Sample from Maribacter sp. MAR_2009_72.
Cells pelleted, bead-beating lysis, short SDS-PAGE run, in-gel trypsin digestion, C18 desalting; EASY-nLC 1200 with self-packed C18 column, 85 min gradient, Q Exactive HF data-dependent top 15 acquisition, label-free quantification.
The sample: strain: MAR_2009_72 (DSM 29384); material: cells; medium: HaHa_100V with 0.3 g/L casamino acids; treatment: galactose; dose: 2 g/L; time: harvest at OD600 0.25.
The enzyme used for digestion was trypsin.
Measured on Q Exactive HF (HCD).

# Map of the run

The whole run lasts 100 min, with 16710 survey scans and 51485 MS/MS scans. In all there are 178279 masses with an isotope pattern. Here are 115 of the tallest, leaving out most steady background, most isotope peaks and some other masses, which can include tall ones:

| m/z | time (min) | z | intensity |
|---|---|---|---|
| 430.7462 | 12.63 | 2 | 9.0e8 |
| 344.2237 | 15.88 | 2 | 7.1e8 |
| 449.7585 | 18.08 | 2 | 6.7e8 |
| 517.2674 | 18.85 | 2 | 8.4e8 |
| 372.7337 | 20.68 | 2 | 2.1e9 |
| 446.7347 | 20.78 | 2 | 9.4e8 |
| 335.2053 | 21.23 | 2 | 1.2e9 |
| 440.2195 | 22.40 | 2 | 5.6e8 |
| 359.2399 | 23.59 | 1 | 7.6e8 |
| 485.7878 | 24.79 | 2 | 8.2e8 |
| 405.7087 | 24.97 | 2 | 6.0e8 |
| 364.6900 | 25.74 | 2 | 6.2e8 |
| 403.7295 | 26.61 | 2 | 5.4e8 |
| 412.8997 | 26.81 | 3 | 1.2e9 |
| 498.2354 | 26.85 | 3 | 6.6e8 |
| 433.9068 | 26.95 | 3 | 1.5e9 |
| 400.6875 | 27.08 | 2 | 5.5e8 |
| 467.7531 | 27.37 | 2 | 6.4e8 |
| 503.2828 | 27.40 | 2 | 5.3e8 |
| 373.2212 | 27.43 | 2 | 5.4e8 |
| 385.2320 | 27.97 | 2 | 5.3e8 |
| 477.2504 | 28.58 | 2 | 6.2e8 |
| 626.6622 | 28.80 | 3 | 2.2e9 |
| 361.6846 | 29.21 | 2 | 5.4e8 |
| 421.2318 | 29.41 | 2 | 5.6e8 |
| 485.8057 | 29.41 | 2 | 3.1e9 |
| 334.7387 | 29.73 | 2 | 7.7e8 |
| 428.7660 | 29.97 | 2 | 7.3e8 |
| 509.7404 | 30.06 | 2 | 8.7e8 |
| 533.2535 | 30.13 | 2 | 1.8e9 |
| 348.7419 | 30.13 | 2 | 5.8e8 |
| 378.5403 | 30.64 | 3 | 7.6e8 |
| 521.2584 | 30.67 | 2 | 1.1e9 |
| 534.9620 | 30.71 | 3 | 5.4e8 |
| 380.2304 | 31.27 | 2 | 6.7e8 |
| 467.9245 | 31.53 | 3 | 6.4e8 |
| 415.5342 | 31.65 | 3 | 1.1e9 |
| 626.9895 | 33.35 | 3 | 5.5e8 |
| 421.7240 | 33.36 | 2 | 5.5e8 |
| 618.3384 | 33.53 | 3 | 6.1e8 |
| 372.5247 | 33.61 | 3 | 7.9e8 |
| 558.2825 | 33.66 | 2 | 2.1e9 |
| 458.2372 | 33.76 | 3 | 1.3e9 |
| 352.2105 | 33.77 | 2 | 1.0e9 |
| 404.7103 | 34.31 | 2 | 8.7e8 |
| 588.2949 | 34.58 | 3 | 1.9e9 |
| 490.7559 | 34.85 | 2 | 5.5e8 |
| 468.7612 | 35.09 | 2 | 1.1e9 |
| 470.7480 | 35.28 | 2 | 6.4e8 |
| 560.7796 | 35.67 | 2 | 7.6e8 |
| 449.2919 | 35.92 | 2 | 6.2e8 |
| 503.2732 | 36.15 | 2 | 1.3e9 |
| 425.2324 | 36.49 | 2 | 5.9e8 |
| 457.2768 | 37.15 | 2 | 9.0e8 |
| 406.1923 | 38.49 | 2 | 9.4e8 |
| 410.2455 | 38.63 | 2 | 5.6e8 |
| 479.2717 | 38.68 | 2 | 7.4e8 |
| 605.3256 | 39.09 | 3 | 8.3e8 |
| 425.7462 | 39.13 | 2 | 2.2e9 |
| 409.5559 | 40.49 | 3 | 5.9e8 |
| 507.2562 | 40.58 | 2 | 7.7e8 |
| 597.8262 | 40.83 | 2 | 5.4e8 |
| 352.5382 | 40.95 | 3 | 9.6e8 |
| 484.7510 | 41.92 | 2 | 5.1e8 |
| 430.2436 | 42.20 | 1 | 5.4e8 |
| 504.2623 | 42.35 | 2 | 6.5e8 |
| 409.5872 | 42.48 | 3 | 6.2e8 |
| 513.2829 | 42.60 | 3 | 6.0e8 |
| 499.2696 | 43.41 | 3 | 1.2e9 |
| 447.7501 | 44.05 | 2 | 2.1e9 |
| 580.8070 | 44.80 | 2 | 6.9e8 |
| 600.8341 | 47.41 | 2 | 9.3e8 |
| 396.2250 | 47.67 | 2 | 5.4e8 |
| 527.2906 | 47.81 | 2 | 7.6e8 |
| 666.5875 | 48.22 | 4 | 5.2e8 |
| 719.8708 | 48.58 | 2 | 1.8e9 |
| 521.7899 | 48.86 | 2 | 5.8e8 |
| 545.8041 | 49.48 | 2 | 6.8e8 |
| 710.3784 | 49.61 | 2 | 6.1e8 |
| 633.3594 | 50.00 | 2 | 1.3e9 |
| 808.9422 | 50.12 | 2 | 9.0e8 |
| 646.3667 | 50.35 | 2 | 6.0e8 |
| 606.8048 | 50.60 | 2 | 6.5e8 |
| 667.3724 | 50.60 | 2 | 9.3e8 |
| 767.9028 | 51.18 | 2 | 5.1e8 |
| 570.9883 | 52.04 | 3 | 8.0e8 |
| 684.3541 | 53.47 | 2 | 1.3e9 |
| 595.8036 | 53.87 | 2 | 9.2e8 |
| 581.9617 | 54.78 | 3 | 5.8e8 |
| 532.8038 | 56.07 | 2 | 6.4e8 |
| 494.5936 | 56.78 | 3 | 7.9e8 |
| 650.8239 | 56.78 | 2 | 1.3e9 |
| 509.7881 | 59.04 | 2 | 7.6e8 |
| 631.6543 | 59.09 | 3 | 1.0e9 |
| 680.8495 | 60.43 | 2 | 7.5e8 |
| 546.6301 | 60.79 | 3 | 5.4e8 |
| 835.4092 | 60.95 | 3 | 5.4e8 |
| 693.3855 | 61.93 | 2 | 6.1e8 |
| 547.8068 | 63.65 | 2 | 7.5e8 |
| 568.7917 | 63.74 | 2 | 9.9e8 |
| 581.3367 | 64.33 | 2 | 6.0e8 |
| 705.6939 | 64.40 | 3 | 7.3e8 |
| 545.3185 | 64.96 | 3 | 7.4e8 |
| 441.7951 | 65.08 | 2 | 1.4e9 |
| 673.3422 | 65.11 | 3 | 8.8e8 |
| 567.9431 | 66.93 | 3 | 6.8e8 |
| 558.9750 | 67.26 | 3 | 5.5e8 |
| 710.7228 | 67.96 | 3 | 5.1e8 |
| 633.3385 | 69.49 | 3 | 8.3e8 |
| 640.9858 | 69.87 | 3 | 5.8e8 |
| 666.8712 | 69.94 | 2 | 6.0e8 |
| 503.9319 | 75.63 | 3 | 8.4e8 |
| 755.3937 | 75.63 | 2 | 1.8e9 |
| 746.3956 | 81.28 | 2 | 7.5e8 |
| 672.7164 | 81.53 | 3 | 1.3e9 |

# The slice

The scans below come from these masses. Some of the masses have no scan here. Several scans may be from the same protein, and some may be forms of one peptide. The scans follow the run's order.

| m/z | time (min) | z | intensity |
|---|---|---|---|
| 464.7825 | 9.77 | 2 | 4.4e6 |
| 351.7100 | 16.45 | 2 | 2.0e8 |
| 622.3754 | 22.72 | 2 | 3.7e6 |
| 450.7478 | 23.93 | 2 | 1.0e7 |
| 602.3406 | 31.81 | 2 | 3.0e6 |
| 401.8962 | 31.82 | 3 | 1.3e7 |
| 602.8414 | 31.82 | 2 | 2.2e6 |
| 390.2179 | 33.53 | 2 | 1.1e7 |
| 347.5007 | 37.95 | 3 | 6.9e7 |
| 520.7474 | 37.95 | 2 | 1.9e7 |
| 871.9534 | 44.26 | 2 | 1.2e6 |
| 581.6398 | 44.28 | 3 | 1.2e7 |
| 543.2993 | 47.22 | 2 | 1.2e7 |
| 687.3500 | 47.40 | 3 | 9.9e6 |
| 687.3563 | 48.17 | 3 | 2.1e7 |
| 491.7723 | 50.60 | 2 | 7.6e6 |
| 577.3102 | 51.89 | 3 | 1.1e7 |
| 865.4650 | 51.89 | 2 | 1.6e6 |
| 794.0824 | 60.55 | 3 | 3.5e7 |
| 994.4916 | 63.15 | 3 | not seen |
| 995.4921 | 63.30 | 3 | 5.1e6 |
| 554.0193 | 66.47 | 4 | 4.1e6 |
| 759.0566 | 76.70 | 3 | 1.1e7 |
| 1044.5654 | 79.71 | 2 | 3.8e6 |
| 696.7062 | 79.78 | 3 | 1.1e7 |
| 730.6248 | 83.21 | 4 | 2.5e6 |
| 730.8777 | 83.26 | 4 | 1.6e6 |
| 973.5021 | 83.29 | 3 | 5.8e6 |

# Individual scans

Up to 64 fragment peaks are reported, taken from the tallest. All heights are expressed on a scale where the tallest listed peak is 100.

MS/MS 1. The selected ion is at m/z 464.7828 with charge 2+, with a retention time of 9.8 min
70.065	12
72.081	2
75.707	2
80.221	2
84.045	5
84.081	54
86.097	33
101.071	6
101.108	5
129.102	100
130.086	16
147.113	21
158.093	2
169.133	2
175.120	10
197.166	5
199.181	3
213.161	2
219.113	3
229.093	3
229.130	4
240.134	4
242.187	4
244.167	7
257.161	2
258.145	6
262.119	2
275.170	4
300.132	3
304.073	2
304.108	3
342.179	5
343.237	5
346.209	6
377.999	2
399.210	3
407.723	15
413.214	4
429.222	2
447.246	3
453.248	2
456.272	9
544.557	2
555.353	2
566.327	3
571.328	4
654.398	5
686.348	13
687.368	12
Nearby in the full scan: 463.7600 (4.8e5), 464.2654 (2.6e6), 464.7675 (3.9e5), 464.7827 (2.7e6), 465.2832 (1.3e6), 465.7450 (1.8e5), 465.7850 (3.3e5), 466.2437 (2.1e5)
Leading candidate: KINNIAQK
Certainty: 0.95
Also possible: -
Peak identities:
m/z 84.045: Q-17 immonium
m/z 84.081: K-17 immonium
m/z 86.097: L/I immonium
m/z 101.071: Q immonium
m/z 101.108: a1
m/z 129.102: y1-18
m/z 130.086: y1-17
m/z 147.113: y1
m/z 242.187: b2
m/z 257.161: y2-18
m/z 258.145: y2-17
m/z 275.170: y2
m/z 342.179: int(INN)
m/z 346.209: y3
m/z 413.214: int(NNIA)
m/z 453.248: b4-17
m/z 456.272: prec-17^2
m/z 566.327: b5-17
m/z 654.398: b6
m/z 687.368: y6

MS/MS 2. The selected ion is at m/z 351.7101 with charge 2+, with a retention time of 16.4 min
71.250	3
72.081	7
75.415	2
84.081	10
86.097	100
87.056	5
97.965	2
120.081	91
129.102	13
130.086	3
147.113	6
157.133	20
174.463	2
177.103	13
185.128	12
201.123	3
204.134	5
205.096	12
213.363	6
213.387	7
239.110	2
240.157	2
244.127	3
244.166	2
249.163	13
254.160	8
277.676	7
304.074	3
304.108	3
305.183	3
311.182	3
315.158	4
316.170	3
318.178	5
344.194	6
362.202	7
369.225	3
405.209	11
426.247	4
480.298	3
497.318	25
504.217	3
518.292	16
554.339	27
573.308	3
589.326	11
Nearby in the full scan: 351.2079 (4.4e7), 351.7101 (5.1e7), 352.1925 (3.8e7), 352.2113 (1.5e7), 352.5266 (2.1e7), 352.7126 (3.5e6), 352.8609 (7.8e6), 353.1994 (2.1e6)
Leading candidate: IALSGNK
Certainty: 0.90
Also possible: -
Peak identities:
m/z 84.081: K-17 immonium
m/z 86.097: L/I immonium
m/z 87.056: N immonium
m/z 129.102: y1-18
m/z 130.086: y1-17
m/z 147.113: y1
m/z 157.133: a2
m/z 185.128: b2
m/z 244.127: y2-17
m/z 318.178: y3
m/z 405.209: y4
m/z 518.292: y5
m/z 589.326: y6

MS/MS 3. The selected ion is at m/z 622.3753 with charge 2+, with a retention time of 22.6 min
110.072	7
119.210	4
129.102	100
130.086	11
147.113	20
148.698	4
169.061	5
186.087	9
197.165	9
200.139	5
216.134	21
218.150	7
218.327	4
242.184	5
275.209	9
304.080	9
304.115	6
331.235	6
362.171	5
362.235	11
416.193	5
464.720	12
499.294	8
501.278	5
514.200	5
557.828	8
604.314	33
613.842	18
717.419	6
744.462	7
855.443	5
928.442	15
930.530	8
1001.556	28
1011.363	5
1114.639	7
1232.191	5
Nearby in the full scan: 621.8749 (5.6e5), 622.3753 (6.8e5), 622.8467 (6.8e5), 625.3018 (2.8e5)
Leading candidate: KIAADKGIDLAK as its M+1 isotope
Certainty: 0.99
Also possible: -
Peak identities:
m/z 129.102: y1-18
m/z 130.086: y1-17
m/z 147.113: y1
m/z 200.139: y2-18
m/z 218.150: y2
m/z 242.184: b2
m/z 331.235: y3
m/z 499.294: b5
m/z 501.278: y10^2
m/z 557.828: y11^2
m/z 744.462: y7
m/z 930.530: y9
m/z 1001.556: y10
m/z 1114.639: y11

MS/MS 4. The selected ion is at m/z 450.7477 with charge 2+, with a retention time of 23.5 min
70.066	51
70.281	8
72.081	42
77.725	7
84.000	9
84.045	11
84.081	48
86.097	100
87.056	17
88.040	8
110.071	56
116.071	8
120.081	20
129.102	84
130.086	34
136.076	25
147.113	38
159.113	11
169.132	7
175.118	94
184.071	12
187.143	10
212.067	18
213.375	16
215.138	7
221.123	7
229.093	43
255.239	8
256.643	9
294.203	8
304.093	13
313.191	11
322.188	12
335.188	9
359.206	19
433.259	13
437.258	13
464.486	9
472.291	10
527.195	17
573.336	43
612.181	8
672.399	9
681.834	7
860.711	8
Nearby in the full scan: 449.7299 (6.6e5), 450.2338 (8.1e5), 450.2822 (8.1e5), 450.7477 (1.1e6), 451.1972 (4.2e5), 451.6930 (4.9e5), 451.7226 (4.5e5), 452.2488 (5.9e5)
Leading candidate: NNVTLPSR
Certainty: 0.99
Also possible: -
Protein: Preprotein translocase subunit SecE (SAMN05192540_0189, A0A1H4J892, Maribacter dokdonensis)
Peak identities:
m/z 70.066: P immonium
m/z 72.081: V immonium
m/z 86.097: L/I immonium
m/z 87.056: a1
m/z 175.118: y1
m/z 187.143: int(TL-28)
m/z 212.067: b2-17
m/z 215.138: int(TL)
m/z 229.093: b2
m/z 359.206: y3
m/z 472.291: y4
m/z 573.336: y5
m/z 672.399: y6

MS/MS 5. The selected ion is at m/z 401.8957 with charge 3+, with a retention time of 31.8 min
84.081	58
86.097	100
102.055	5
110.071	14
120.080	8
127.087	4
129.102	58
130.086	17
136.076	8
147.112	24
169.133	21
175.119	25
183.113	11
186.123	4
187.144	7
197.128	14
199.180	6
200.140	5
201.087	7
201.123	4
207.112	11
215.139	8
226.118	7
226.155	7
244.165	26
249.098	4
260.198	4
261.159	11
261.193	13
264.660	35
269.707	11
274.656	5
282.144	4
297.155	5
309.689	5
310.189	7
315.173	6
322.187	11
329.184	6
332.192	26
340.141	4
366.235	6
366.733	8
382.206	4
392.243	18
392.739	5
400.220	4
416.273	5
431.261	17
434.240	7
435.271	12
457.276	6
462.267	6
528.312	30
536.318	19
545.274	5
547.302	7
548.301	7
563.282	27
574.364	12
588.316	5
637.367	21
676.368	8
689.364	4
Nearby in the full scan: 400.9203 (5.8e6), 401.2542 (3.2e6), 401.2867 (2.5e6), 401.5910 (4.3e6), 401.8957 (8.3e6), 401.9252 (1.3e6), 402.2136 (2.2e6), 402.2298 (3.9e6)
Leading candidate: SFKAEIPVANK
Certainty: 0.99
Also possible: -
Peak identities:
m/z 84.081: K-17 immonium
m/z 86.097: L/I immonium
m/z 102.055: E immonium
m/z 120.080: F immonium
m/z 129.102: y1-18
m/z 130.086: y1-17
m/z 147.112: y1
m/z 207.112: a2
m/z 261.159: y2
m/z 264.660: y5^2
m/z 282.144: b5^2
m/z 329.184: int(KAE)
m/z 332.192: y3
m/z 382.206: int(PVAN)
m/z 431.261: y4
m/z 434.240: b4
m/z 528.312: y5
m/z 545.274: b5-18
m/z 563.282: b5
m/z 676.368: b6

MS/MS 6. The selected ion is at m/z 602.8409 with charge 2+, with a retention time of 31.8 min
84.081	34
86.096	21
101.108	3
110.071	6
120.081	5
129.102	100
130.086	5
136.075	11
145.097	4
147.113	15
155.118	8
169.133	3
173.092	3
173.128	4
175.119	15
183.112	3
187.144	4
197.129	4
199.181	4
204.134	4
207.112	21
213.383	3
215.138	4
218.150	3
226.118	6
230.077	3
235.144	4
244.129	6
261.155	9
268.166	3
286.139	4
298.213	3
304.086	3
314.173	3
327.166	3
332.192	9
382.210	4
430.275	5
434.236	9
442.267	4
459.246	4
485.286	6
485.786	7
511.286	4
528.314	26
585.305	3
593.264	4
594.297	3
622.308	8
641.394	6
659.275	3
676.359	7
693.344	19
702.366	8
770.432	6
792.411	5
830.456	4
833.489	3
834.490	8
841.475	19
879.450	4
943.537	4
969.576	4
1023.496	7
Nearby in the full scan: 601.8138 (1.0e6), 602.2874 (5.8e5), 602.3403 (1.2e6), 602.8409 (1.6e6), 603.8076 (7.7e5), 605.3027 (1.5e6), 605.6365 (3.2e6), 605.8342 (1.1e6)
Leading candidate: SFKAEIPVANK as its M+1 isotope
Certainty: 0.99
Also possible: -
Peak identities:
m/z 84.081: K-17 immonium
m/z 86.096: L/I immonium
m/z 101.108: K immonium
m/z 120.081: F immonium
m/z 129.102: y1-18
m/z 130.086: y1-17
m/z 147.113: y1
m/z 207.112: a2
m/z 244.129: y2-17
m/z 261.155: y2
m/z 268.166: int(PVA)
m/z 332.192: y3
m/z 382.210: int(PVAN)
m/z 434.236: b4
m/z 442.267: int(KAEI)
m/z 485.286: y9^2
m/z 485.786: y9^2 M+1
m/z 511.286: y5-17
m/z 528.314: y5
m/z 641.394: y6
m/z 676.359: b6
m/z 770.432: y7
m/z 841.475: y8
m/z 943.537: b9
m/z 969.576: y9

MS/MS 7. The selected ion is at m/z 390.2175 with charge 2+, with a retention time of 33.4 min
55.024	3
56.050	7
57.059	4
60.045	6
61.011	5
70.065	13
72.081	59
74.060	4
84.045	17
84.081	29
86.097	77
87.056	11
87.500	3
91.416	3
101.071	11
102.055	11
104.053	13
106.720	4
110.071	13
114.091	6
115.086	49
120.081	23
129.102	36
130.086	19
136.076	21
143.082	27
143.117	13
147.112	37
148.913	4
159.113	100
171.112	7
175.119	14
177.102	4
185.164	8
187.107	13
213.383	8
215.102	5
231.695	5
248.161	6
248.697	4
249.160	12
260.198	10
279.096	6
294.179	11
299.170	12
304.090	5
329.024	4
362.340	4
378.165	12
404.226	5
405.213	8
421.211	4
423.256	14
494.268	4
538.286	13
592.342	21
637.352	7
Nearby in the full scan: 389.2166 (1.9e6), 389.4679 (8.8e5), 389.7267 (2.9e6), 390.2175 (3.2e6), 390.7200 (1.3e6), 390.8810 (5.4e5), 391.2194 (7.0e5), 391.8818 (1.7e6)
Leading candidate: AAVDYLK
Certainty: 0.90
Also possible: -
Peak identities:
m/z 72.081: V immonium
m/z 84.081: K-17 immonium
m/z 86.097: L/I immonium
m/z 115.086: a2
m/z 129.102: y1-18
m/z 130.086: y1-17
m/z 136.076: Y immonium
m/z 143.082: b2
m/z 147.112: y1
m/z 260.198: y2
m/z 378.165: int(VDY)
m/z 423.256: y3
m/z 538.286: y4
m/z 637.352: y5

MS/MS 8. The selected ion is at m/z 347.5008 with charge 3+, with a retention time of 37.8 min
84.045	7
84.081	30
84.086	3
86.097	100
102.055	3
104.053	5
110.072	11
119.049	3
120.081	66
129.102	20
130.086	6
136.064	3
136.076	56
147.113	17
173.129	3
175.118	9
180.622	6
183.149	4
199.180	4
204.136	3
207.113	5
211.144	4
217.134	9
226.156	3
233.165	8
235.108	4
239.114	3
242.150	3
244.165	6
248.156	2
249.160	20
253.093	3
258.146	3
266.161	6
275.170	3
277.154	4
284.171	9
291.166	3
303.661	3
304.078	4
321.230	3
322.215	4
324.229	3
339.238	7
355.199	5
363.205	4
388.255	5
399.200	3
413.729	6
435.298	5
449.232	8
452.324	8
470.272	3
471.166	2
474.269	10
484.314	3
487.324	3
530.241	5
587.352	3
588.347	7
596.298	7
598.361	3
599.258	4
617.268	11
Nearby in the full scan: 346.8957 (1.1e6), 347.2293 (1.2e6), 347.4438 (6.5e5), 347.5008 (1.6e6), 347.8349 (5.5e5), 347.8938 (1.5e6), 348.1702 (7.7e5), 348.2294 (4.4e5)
Leading candidate: YIFSMDHK
Certainty: 0.99
Also possible: -
Peak identities:
m/z 84.081: K-17 immonium
m/z 86.097: L/I immonium
m/z 104.053: M immonium
m/z 110.072: H immonium
m/z 120.081: F immonium
m/z 129.102: y1-18
m/z 130.086: y1-17
m/z 136.076: Y immonium
m/z 147.113: y1
m/z 207.113: int(FS-28)
m/z 235.108: int(FS)
m/z 249.160: a2
m/z 253.093: int(DH)
m/z 266.161: y2-18
m/z 277.154: b2
m/z 284.171: y2
m/z 399.200: y3
m/z 471.166: int(SMDH)
m/z 530.241: y4
m/z 599.258: y5-18
m/z 617.268: y5

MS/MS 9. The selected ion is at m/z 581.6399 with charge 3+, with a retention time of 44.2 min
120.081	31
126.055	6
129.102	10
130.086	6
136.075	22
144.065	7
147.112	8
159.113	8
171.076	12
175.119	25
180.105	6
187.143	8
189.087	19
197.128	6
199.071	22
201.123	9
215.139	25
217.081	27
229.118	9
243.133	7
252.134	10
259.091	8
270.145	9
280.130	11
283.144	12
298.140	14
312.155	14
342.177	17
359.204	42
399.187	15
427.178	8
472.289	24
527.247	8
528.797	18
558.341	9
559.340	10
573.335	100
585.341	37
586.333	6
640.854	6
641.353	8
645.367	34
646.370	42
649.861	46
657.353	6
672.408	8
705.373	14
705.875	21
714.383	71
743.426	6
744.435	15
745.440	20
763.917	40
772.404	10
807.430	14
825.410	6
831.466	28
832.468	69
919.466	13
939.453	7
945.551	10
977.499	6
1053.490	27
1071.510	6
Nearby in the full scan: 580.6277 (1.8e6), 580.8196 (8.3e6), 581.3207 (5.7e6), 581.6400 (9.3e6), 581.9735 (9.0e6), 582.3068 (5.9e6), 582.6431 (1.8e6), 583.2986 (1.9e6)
Relative to scan 4, the neutral mass is about 842.42 Da heavier. Shared peaks include that scan's y1, y3, y4, y5 and y6. Moved by the same mass: scan 4's b2 to 1071.510 (b9 here).
Leading candidate: ESVEELRNNVTLPSR
Certainty: 0.99
Also possible: -
Protein: Preprotein translocase subunit SecE (SAMN05192540_0189, A0A1H4J892, Maribacter dokdonensis)
Peak identities:
m/z 175.119: y1
m/z 180.105: y3^2
m/z 187.143: int(TL-28)
m/z 189.087: a2
m/z 197.128: int(TL-18)
m/z 199.071: b2-18
m/z 201.123: int(VT)
m/z 215.139: int(TL)
m/z 217.081: b2
m/z 229.118: int(VE)
m/z 243.133: int(EL)
m/z 259.091: int(EE)
m/z 298.140: b3-18
m/z 342.177: y3-17
m/z 359.204: y3
m/z 427.178: b4-18
m/z 472.289: y4
m/z 527.247: b9-18^2
m/z 528.797: y9^2
m/z 573.335: y5
m/z 585.341: y10^2
m/z 640.854: y11-18^2
m/z 641.353: y11-17^2
m/z 649.861: y11^2
m/z 672.408: y6
m/z 705.373: y12-18^2
m/z 705.875: y12-17^2
m/z 714.383: y12^2
m/z 763.917: y13^2
m/z 807.430: y14^2
m/z 825.410: b7-18
m/z 939.453: b8-18
m/z 1053.490: b9-18
m/z 1071.510: b9

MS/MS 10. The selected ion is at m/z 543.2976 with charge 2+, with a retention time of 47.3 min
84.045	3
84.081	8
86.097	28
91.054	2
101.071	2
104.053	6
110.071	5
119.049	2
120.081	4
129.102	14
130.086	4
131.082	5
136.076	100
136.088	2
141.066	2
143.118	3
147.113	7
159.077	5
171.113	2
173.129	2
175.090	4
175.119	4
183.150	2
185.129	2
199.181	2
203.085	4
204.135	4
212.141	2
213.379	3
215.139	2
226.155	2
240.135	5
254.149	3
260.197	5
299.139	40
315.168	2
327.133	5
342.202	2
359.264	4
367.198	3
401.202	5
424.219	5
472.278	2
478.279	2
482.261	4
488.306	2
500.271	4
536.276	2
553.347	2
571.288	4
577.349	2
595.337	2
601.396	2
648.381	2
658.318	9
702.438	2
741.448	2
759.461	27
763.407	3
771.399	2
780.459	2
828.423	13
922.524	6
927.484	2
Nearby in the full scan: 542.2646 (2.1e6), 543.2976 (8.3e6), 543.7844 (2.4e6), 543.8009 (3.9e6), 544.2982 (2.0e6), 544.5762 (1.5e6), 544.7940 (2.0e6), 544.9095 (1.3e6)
Leading candidate: YYGTLEVLK
Certainty: 0.99
Also possible: -
Protein: a variant or close relative of Lipoprotein-releasing system ATP-binding protein (SAMN05192540_2915, A0A1H4RNB3, Maribacter dokdonensis)
Peak identities:
m/z 84.045: E-18 immonium
m/z 84.081: K-17 immonium
m/z 86.097: L/I immonium
m/z 129.102: y1-18
m/z 130.086: y1-17
m/z 131.082: int(GT-28)
m/z 136.076: Y immonium
m/z 141.066: int(GT-18)
m/z 147.113: y1
m/z 159.077: int(GT)
m/z 215.139: int(TL)
m/z 260.197: y2
m/z 299.139: a2
m/z 327.133: b2
m/z 342.202: int(LEV)
m/z 359.264: y3
m/z 401.202: int(GTLE)
m/z 488.306: y4
m/z 601.396: y5
m/z 702.438: y6
m/z 741.448: y7-18
m/z 759.461: y7
m/z 922.524: y8

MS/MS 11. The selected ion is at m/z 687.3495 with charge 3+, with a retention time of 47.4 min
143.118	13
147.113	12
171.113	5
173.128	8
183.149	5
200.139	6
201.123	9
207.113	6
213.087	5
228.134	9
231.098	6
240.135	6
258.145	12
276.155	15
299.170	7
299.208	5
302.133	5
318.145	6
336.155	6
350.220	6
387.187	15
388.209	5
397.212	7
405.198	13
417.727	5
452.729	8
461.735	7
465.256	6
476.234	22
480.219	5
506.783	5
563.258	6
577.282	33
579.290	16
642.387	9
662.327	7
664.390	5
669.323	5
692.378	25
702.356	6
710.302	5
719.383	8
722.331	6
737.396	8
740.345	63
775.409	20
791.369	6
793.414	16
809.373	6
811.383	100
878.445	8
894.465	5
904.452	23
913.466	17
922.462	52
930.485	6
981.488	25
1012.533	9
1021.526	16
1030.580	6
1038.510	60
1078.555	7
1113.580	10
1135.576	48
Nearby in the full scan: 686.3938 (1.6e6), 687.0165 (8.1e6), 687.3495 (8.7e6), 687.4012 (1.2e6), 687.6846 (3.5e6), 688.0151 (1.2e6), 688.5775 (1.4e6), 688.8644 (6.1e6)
Leading candidate: LVHDNLTEVGGIAYTAEEK as its M+1 isotope
Certainty: 0.99
Also possible: -
Peak identities:
m/z 143.118: int(GI-28)
m/z 147.113: y1
m/z 171.113: int(GI)
m/z 200.139: int(NL-28)
m/z 213.087: int(TE-18)
m/z 228.134: int(NL)
m/z 231.098: int(TE)
m/z 258.145: y2-18
m/z 276.155: y2
m/z 299.170: int(GGIA)
m/z 302.133: int(TAE)
m/z 318.145: int(AYT-18)
m/z 336.155: int(AYT)
m/z 350.220: b3
m/z 387.187: y3-18
m/z 388.209: b7-18^2
m/z 397.212: b7^2
m/z 405.198: y3
m/z 452.729: b8-18^2
m/z 461.735: b8^2
m/z 476.234: y4
m/z 480.219: int(HDNL)
m/z 577.282: y5
m/z 579.290: b5
m/z 692.378: b6
m/z 722.331: y6-18
m/z 740.345: y6
m/z 775.409: b7-18
m/z 793.414: b7
m/z 811.383: y7
m/z 894.465: a8
m/z 904.452: b8-18
m/z 922.462: b8
m/z 981.488: y9
m/z 1021.526: b9
m/z 1038.510: y10
m/z 1078.555: b10
m/z 1135.576: b11

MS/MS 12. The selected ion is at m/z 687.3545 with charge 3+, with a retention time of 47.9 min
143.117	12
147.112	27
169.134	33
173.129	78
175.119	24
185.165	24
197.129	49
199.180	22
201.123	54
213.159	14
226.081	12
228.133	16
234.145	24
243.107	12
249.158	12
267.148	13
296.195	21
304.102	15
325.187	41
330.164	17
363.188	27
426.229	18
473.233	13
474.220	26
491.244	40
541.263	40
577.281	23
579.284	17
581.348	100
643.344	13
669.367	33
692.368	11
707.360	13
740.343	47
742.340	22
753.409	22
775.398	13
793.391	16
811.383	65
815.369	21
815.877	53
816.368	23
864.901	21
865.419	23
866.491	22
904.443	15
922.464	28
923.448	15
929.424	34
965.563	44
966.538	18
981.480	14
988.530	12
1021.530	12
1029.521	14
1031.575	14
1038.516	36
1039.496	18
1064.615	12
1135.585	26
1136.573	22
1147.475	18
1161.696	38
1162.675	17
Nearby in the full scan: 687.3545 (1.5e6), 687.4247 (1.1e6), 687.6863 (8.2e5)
Leading candidate: LVHDNLTEVGGIAYTAEEK as its M+1 isotope
Certainty: 0.99
Also possible: -
Peak identities:
m/z 147.112: y1
m/z 185.165: a2
m/z 213.159: b2
m/z 228.133: int(GGI)
m/z 330.164: int(TEV)
m/z 491.244: y9^2
m/z 577.281: y5
m/z 579.284: b5
m/z 692.368: b6
m/z 740.343: y6
m/z 775.398: b7-18
m/z 811.383: y7
m/z 904.443: b8-18
m/z 922.464: b8
m/z 981.480: y9
m/z 1021.530: b9
m/z 1038.516: y10
m/z 1135.585: b11

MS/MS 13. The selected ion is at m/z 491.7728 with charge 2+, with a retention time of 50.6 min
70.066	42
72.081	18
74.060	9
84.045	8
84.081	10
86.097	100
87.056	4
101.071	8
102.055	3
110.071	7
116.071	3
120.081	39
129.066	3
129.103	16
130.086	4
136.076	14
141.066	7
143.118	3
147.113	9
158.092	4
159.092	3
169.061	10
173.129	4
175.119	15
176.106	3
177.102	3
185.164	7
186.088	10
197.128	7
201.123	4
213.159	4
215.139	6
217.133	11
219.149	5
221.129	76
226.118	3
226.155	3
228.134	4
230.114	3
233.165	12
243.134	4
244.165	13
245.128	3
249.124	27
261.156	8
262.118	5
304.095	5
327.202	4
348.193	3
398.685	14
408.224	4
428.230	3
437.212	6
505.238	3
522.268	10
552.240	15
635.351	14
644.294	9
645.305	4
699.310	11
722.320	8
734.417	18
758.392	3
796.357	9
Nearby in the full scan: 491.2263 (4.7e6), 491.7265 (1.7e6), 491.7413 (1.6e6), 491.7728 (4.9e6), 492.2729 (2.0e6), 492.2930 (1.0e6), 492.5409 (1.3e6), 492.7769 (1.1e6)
Leading candidate: TFVLNFNK
Certainty: 0.99
Also possible: -
Peak identities:
m/z 72.081: V immonium
m/z 74.060: a1
m/z 84.081: K-17 immonium
m/z 86.097: L/I immonium
m/z 87.056: N immonium
m/z 120.081: F immonium
m/z 129.103: y1-18
m/z 130.086: y1-17
m/z 147.113: y1
m/z 185.164: int(VL-28)
m/z 213.159: int(VL)
m/z 221.129: a2
m/z 228.134: int(LN)
m/z 249.124: b2
m/z 261.156: y2
m/z 262.118: int(NF)
m/z 327.202: int(VLN)
m/z 348.193: b3
m/z 408.224: y3
m/z 505.238: y4-17
m/z 522.268: y4
m/z 635.351: y5
m/z 734.417: y6

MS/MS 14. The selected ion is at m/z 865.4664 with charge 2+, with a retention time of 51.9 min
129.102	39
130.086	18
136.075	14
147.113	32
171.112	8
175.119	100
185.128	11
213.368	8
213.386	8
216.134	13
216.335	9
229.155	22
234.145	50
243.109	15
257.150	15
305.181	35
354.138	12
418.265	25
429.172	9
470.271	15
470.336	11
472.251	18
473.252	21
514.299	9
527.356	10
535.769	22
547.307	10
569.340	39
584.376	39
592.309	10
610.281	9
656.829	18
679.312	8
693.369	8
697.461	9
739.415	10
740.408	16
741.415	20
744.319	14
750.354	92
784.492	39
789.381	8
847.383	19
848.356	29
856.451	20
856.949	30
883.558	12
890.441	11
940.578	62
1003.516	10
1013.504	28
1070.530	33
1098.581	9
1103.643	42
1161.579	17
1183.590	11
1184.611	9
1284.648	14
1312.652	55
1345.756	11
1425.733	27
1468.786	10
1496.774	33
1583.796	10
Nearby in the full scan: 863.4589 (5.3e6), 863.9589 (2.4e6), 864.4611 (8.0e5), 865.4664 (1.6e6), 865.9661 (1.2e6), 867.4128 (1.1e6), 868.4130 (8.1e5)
Leading candidate: RLAEVPSMEGLELASK
Certainty: 0.90
Also possible: -
Peak identities:
m/z 129.102: y1-18
m/z 130.086: y1-17
m/z 147.113: y1
m/z 216.134: y2-18
m/z 234.145: y2
m/z 305.181: y3
m/z 418.265: y4
m/z 470.271: b4
m/z 535.769: b10^2
m/z 547.307: y5
m/z 569.340: b5
m/z 592.309: b11^2
m/z 656.829: b12^2
m/z 856.451: prec-18^2
m/z 856.949: prec-17^2
m/z 1013.504: b9
m/z 1070.530: b10
m/z 1161.579: y11
m/z 1312.652: b12
m/z 1425.733: b13
m/z 1468.786: a14
m/z 1496.774: b14
m/z 1583.796: b15

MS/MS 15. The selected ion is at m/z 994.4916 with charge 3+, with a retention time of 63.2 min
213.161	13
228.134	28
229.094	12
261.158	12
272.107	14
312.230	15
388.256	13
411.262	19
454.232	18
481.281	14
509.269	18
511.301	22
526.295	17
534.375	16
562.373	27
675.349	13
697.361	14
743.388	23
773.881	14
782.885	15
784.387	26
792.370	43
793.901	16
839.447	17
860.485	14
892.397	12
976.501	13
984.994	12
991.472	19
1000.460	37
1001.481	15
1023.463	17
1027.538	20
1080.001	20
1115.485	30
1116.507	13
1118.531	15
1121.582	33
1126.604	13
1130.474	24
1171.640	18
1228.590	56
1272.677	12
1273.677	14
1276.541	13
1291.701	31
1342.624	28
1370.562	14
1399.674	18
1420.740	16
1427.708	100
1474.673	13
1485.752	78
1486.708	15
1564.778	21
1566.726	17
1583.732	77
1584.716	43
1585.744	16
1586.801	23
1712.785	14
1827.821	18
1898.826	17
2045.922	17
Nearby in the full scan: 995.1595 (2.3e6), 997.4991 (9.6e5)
Leading candidate: ALINNPSIIFADEPSGNLDSESADNLHK
Certainty: 0.99
Also possible: -
Protein: Lipoprotein-releasing system ATP-binding protein (SAMN05192540_2915, A0A1H4RNB3, Maribacter dokdonensis)
Peak identities:
m/z 411.262: int(PSII)
m/z 509.269: b5-17
m/z 511.301: y4
m/z 526.295: b5
m/z 697.361: y6
m/z 784.387: y7
m/z 792.370: y15^2
m/z 1000.460: y9
m/z 1023.463: y19^2
m/z 1080.001: y20^2
m/z 1115.485: y10
m/z 1228.590: y11
m/z 1342.624: y12
m/z 1564.778: b15-18
m/z 1566.726: y15-17
m/z 1583.732: y15
m/z 1712.785: y16
m/z 1827.821: y17
m/z 1898.826: y18
m/z 2045.922: y19
Likely interfering peptide: ASMITPDFVGMTIAVHNGK (2+, m/z 995.00): y10 1027.538, y11 1126.604, y12 1273.677, y14 1485.752, y15 1586.801

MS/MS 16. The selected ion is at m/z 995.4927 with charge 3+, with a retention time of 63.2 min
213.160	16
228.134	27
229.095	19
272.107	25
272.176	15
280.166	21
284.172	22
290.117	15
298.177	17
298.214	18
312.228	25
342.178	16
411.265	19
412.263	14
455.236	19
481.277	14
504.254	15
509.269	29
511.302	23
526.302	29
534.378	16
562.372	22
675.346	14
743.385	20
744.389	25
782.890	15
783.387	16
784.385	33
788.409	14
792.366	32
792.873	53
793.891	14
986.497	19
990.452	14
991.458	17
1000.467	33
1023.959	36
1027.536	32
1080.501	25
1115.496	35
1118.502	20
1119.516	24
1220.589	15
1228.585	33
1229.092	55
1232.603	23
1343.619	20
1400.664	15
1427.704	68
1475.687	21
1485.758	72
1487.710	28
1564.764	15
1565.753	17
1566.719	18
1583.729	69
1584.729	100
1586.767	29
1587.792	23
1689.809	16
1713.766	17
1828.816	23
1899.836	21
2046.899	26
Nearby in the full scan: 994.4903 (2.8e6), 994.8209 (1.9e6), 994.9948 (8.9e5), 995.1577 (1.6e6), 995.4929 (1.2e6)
Leading candidate: ALINNPSIIFADEPSGN(+0.98)LDSESADNLHK as its M+2 isotope
Certainty: 0.90
Also possible: -
Protein: Lipoprotein-releasing system ATP-binding protein (SAMN05192540_2915, A0A1H4RNB3, Maribacter dokdonensis)
Peak identities:
m/z 228.134: int(IN)
m/z 229.095: int(NN)
m/z 280.166: int(PSI-18)
m/z 284.172: y2
m/z 298.177: int(PSI)
m/z 298.214: b3
m/z 342.178: int(INN)
m/z 411.265: int(PSII)
m/z 412.263: b4
m/z 509.269: b5-17
m/z 511.302: y4
m/z 526.302: b5
m/z 784.385: y7
m/z 792.873: y15^2
m/z 1000.467: y9
m/z 1023.959: y19^2
m/z 1080.501: y20^2
m/z 1115.496: y10
m/z 1220.589: y23-17^2
m/z 1228.585: y11
m/z 1229.092: y23^2
m/z 1343.619: y12
m/z 1400.664: y13
m/z 1566.719: y15-18
m/z 1584.729: y15
m/z 1713.766: y16
m/z 1828.816: y17
m/z 1899.836: y18
m/z 2046.899: y19

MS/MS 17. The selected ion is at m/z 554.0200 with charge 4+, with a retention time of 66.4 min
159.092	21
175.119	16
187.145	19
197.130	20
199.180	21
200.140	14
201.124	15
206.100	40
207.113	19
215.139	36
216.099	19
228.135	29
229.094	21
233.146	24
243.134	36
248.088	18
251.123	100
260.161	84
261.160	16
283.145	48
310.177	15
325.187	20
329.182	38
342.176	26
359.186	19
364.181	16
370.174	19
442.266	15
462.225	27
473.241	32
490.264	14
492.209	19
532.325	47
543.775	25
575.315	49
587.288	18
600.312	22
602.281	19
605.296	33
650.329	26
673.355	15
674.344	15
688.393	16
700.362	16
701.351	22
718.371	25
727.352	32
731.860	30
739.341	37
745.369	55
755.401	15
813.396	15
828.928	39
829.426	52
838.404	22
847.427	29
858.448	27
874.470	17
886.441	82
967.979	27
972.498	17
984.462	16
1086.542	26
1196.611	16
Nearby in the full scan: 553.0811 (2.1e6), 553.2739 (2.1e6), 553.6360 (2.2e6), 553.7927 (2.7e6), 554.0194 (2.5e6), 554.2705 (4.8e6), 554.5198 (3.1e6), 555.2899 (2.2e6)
Leading candidate: MFYDFARPYALVHEYYK
Certainty: 0.99
Also possible: -
Peak identities:
m/z 251.123: a2
m/z 310.177: y2
m/z 370.174: y5^2
m/z 473.241: y3
m/z 602.281: y4
m/z 739.341: y5
m/z 755.401: y12^2
m/z 828.928: y13^2
m/z 829.426: y13^2 M+1
m/z 838.404: y6
m/z 886.441: y14^2
m/z 967.979: y15^2
Likely interfering peptide: AMRPSTTLNNILNTL (3+, m/z 553.64): b3 359.186, b7 745.369, b8 858.448, b9 972.498, b10 1086.542

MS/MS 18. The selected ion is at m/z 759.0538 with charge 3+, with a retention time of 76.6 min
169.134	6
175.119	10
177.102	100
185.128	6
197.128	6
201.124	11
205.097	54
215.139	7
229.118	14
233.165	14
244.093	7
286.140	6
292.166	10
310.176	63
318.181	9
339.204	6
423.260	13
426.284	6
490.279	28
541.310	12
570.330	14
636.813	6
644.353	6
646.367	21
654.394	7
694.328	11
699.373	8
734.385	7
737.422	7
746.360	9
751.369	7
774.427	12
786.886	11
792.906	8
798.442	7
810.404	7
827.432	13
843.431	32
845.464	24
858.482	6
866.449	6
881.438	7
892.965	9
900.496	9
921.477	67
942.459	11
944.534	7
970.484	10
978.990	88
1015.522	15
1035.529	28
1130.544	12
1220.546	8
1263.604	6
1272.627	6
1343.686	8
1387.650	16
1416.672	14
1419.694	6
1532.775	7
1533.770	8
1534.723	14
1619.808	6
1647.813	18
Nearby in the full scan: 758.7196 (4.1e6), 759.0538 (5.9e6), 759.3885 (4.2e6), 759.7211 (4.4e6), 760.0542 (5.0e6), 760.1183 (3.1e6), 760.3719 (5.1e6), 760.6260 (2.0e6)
Leading candidate: GFIDGVLRPVYDDQEFIYK as its M+1 isotope
Certainty: 0.99
Also possible: -
Peak identities:
m/z 169.134: int(PV-28)
m/z 177.102: a2
m/z 197.128: int(PV)
m/z 201.124: int(ID-28)
m/z 205.097: b2
m/z 229.118: int(ID)
m/z 244.093: int(DQ)
m/z 286.140: int(IDG)
m/z 292.166: y2-18
m/z 310.176: y2
m/z 318.181: b3
m/z 423.260: y3
m/z 426.284: int(GVLR)
m/z 570.330: y4
m/z 699.373: y5
m/z 786.886: y12^2
m/z 810.404: y6-17
m/z 827.432: y6
m/z 843.431: y13^2
m/z 858.482: b8
m/z 892.965: y14^2
m/z 921.477: y15^2
m/z 942.459: y7
m/z 970.484: y16-17^2
m/z 978.990: y16^2
m/z 1035.529: y17^2
m/z 1220.546: y9
m/z 1416.672: y11

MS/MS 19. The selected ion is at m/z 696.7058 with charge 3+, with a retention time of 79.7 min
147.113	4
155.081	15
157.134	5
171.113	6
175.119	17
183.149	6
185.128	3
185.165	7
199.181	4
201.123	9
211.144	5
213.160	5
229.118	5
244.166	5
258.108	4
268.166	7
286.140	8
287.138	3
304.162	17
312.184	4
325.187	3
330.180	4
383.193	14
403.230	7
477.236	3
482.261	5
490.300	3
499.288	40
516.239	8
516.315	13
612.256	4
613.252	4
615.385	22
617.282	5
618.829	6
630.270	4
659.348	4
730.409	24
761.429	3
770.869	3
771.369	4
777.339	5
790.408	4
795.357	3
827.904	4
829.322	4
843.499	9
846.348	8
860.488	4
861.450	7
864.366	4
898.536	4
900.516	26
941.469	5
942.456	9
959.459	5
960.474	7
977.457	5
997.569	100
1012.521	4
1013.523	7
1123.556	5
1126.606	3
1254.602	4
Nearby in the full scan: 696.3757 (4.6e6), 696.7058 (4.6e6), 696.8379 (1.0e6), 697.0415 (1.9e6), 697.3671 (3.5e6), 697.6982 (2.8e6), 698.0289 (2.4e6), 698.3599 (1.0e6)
Leading candidate: FSLEGNESLIPGLDVIVER as its M+1 isotope
Certainty: 0.99
Also possible: -
Peak identities:
m/z 155.081: int(PG)
m/z 171.113: int(GL)
m/z 175.119: y1
m/z 183.149: int(IP-28)
m/z 185.165: int(VI-28)
m/z 201.123: int(SL)
m/z 211.144: int(IP)
m/z 213.160: int(VI)
m/z 229.118: int(LD)
m/z 268.166: int(IPG)
m/z 286.140: int(GLD)
m/z 287.138: y2-17
m/z 304.162: y2
m/z 330.180: b3-18
m/z 383.193: int(PGLD)
m/z 403.230: y3
m/z 477.236: b4
m/z 482.261: int(PGLDV)
m/z 499.288: y9^2
m/z 516.239: b5-18
m/z 516.315: y4
m/z 615.385: y5
m/z 730.409: y6
m/z 777.339: b7
m/z 843.499: y7
m/z 861.450: y16-18^2
m/z 864.366: b8
m/z 900.516: y8
m/z 977.457: b9
m/z 997.569: y9

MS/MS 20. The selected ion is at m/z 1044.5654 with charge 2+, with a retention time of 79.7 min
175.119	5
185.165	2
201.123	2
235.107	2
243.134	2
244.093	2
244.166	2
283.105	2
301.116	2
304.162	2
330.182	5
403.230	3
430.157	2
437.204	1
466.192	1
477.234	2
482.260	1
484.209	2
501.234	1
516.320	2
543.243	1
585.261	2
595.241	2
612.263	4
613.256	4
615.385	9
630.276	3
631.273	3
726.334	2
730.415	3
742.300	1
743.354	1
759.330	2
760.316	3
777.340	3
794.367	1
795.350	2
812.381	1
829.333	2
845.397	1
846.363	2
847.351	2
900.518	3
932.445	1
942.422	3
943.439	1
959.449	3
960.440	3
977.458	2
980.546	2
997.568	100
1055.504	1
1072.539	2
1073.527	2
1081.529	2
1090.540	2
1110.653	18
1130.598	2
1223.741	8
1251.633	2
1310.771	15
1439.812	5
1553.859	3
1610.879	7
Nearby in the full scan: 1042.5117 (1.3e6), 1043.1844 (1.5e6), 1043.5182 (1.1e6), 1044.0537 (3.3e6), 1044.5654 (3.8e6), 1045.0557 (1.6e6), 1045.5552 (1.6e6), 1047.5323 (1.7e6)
Leading candidate: FSLEGNESLIPGLDVIVER as its M+1 isotope
Certainty: 0.90
Also possible: -
Peak identities:
m/z 175.119: y1
m/z 201.123: int(SL)
m/z 235.107: b2
m/z 243.134: int(LE)
m/z 244.093: int(NE)
m/z 283.105: int(EGN-18)
m/z 301.116: int(EGN)
m/z 304.162: y2
m/z 330.182: b3-18
m/z 403.230: y3
m/z 430.157: int(EGNE)
m/z 477.234: b4
m/z 482.260: int(PGLDV)
m/z 516.320: y4
m/z 615.385: y5
m/z 631.273: b6-17
m/z 730.415: y6
m/z 759.330: b7-18
m/z 760.316: b7-17
m/z 777.340: b7
m/z 846.363: b8-18
m/z 847.351: b8-17
m/z 900.518: y8
m/z 959.449: b9-18
m/z 960.440: b9-17
m/z 977.458: b9
m/z 980.546: y9-17
m/z 997.568: y9
m/z 1072.539: b10-18
m/z 1073.527: b10-17
m/z 1090.540: b10
m/z 1110.653: y10
m/z 1223.741: y11
m/z 1310.771: y12
m/z 1439.812: y13
m/z 1553.859: y14
m/z 1610.879: y15

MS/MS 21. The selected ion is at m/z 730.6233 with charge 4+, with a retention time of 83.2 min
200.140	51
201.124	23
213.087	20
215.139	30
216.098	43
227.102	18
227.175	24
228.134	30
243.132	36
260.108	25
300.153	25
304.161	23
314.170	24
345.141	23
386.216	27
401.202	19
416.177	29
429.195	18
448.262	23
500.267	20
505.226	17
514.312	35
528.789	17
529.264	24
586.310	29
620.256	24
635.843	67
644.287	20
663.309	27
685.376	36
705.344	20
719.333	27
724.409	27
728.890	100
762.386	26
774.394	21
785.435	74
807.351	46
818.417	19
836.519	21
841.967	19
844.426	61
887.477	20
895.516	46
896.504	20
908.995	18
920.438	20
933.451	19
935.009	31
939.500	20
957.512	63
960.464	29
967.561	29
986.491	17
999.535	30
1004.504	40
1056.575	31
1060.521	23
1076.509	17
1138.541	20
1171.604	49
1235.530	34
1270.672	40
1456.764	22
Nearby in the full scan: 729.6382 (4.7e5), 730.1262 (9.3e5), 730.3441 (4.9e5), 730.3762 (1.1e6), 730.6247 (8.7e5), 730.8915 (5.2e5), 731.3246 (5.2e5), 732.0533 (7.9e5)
Leading candidate: SQEAIDYIEGELLSVVDVINTDKGPGR as its M+2 isotope
Certainty: 0.99
Also possible: -
Peak identities:
m/z 200.140: int(IN-28)
m/z 201.124: int(LS)
m/z 215.139: int(IE-28)
m/z 216.098: b2
m/z 227.175: int(LL)
m/z 228.134: int(IN)
m/z 243.132: int(IE)
m/z 300.153: int(AID)
m/z 314.170: int(EAI)
m/z 345.141: b3
m/z 386.216: y4
m/z 401.202: int(SVVD)
m/z 416.177: b4
m/z 429.195: int(EAID)
m/z 514.312: y5
m/z 528.789: y10^2
m/z 529.264: b5
m/z 586.310: y11^2
m/z 635.843: y12^2
m/z 644.287: b6
m/z 685.376: y13^2
m/z 728.890: y14^2
m/z 785.435: y15^2
m/z 807.351: b7
m/z 841.967: y16^2
m/z 844.426: y8
m/z 920.438: b8
m/z 935.009: y18^2
m/z 939.500: y9-18
m/z 957.512: y9
m/z 999.535: y19^2
m/z 1056.575: y10
m/z 1171.604: y11
m/z 1235.530: b11
m/z 1270.672: y12
m/z 1456.764: y14

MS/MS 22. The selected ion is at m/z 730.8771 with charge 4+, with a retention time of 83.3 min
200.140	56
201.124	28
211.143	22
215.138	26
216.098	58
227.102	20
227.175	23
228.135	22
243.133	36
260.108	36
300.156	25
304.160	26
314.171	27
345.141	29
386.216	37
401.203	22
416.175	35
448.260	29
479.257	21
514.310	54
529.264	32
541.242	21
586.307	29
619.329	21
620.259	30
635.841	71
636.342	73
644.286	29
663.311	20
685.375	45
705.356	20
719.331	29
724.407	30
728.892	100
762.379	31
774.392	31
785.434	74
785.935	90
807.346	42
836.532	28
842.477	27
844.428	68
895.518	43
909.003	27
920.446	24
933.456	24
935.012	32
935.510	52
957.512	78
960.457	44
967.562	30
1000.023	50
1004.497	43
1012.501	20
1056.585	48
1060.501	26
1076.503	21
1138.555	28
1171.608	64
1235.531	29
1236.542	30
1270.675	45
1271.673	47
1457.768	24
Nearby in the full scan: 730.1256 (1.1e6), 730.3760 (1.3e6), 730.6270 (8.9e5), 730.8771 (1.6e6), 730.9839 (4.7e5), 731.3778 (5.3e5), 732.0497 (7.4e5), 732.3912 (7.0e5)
Leading candidate: SQEAIDYIEGELLSVVDVINTDKGPGR as its M+3 isotope
Certainty: 0.99
Also possible: -
Peak identities:
m/z 200.140: int(IN-28)
m/z 201.124: int(LS)
m/z 215.138: int(IE-28)
m/z 216.098: b2
m/z 227.175: int(LL)
m/z 228.135: int(IN)
m/z 243.133: int(IE)
m/z 300.156: int(AID)
m/z 314.171: int(EAI)
m/z 345.141: b3
m/z 386.216: y4
m/z 401.203: int(SVVD)
m/z 416.175: b4
m/z 479.257: y9^2
m/z 514.310: y5
m/z 529.264: b5
m/z 586.307: y11^2
m/z 635.841: y12^2
m/z 636.342: y12^2 M+1
m/z 644.286: b6
m/z 685.375: y13^2
m/z 728.892: y14^2
m/z 785.434: y15^2
m/z 785.935: y15^2 M+1
m/z 807.346: b7
m/z 844.428: y8
m/z 935.012: y18^2
m/z 935.510: y18^2 M+1
m/z 957.512: y9
m/z 1056.585: y10
m/z 1171.608: y11
m/z 1270.675: y12
m/z 1271.673: y12 M+1

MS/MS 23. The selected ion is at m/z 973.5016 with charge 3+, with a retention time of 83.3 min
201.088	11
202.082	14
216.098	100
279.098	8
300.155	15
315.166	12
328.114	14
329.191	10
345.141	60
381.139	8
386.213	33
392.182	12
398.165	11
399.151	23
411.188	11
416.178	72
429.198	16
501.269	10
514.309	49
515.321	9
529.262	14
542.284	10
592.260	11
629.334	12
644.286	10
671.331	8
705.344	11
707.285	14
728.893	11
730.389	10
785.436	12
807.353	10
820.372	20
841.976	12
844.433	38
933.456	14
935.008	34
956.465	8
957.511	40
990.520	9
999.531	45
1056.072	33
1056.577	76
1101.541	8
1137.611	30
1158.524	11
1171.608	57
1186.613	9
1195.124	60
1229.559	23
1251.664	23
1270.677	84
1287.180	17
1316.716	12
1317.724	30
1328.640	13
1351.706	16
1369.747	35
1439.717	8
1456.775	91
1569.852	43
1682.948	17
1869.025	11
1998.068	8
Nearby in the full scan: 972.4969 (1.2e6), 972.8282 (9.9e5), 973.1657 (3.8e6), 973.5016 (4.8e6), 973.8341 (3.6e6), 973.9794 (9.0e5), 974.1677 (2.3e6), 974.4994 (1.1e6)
Leading candidate: SQEAIDYIEGELLSVVDVINTDKGPGR as its M+1 isotope
Certainty: 0.99
Also possible: -
Peak identities:
m/z 201.088: int(EA)
m/z 216.098: b2
m/z 279.098: int(DY)
m/z 300.155: int(AID)
m/z 328.114: b3-17
m/z 329.191: y3
m/z 345.141: b3
m/z 386.213: y4
m/z 392.182: int(IDY)
m/z 398.165: b4-18
m/z 399.151: b4-17
m/z 416.178: b4
m/z 429.198: int(EAID)
m/z 501.269: a5
m/z 514.309: y5
m/z 529.262: b5
m/z 629.334: y6
m/z 644.286: b6
m/z 728.893: y14^2
m/z 730.389: y7
m/z 785.436: y15^2
m/z 807.353: b7
m/z 841.976: y16^2
m/z 844.433: y8
m/z 935.008: y18^2
m/z 957.511: y9
m/z 990.520: y19-18^2
m/z 999.531: y19^2
m/z 1056.072: y20^2
m/z 1056.577: y10
m/z 1137.611: y21^2
m/z 1171.608: y11
m/z 1186.613: y22-17^2
m/z 1195.124: y22^2
m/z 1251.664: y23^2
m/z 1270.677: y12
m/z 1287.180: y24^2
m/z 1351.706: y25^2
m/z 1369.747: y13
m/z 1456.775: y14
m/z 1569.852: y15
m/z 1682.948: y16
m/z 1869.025: y18
m/z 1998.068: y19

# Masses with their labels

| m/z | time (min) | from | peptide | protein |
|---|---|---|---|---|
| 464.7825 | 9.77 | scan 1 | KINNIAQK | - |
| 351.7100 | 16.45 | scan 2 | IALSGNK | - |
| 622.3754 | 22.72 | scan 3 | KIAADKGIDLAK as its M+1 isotope | - |
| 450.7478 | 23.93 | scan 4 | NNVTLPSR | Preprotein translocase subunit SecE (A0A1H4J892) |
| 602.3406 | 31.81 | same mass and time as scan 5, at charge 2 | SFKAEIPVANK | - |
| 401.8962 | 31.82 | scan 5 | SFKAEIPVANK | - |
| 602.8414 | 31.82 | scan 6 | SFKAEIPVANK as its M+1 isotope | - |
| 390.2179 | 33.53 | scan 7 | AAVDYLK | - |
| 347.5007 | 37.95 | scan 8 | YIFSMDHK | - |
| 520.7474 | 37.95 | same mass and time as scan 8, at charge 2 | YIFSMDHK | - |
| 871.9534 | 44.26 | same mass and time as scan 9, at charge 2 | ESVEELRNNVTLPSR | Preprotein translocase subunit SecE (A0A1H4J892) |
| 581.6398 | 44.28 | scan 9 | ESVEELRNNVTLPSR | Preprotein translocase subunit SecE (A0A1H4J892) |
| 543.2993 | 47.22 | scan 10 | YYGTLEVLK | a variant or close relative of Lipoprotein-releasing system ATP-binding protein (A0A1H4RNB3) |
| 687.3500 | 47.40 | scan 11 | LVHDNLTEVGGIAYTAEEK as its M+1 isotope | - |
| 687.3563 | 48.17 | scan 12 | LVHDNLTEVGGIAYTAEEK as its M+1 isotope | - |
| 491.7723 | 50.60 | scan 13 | TFVLNFNK | - |
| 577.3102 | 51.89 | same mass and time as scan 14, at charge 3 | RLAEVPSMEGLELASK | - |
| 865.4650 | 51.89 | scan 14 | RLAEVPSMEGLELASK | - |
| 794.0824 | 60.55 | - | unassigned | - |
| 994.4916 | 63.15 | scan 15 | ALINNPSIIFADEPSGNLDSESADNLHK | Lipoprotein-releasing system ATP-binding protein (A0A1H4RNB3) |
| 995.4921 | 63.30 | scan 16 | ALINNPSIIFADEPSGN(+0.98)LDSESADNLHK as its M+2 isotope | Lipoprotein-releasing system ATP-binding protein (A0A1H4RNB3) |
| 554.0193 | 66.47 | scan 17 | MFYDFARPYALVHEYYK | - |
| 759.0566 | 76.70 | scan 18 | GFIDGVLRPVYDDQEFIYK as its M+1 isotope | - |
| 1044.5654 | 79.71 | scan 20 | FSLEGNESLIPGLDVIVER as its M+1 isotope | - |
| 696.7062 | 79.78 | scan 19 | FSLEGNESLIPGLDVIVER as its M+1 isotope | - |
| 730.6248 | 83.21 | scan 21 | SQEAIDYIEGELLSVVDVINTDKGPGR as its M+2 isotope | - |
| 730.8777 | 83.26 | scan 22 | SQEAIDYIEGELLSVVDVINTDKGPGR as its M+3 isotope | - |
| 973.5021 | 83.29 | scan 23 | SQEAIDYIEGELLSVVDVINTDKGPGR as its M+1 isotope | - |

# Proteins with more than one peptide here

- Scans 4 and 9: 2 peptides of Preprotein translocase subunit SecE (SAMN05192540_0189, A0A1H4J892, Maribacter dokdonensis). These scans cover residues 7-21 of its 62 residues.
- Scans 10, 15 and 16: 2 peptides of Lipoprotein-releasing system ATP-binding protein (SAMN05192540_2915, A0A1H4RNB3, Maribacter dokdonensis) or of its close relatives.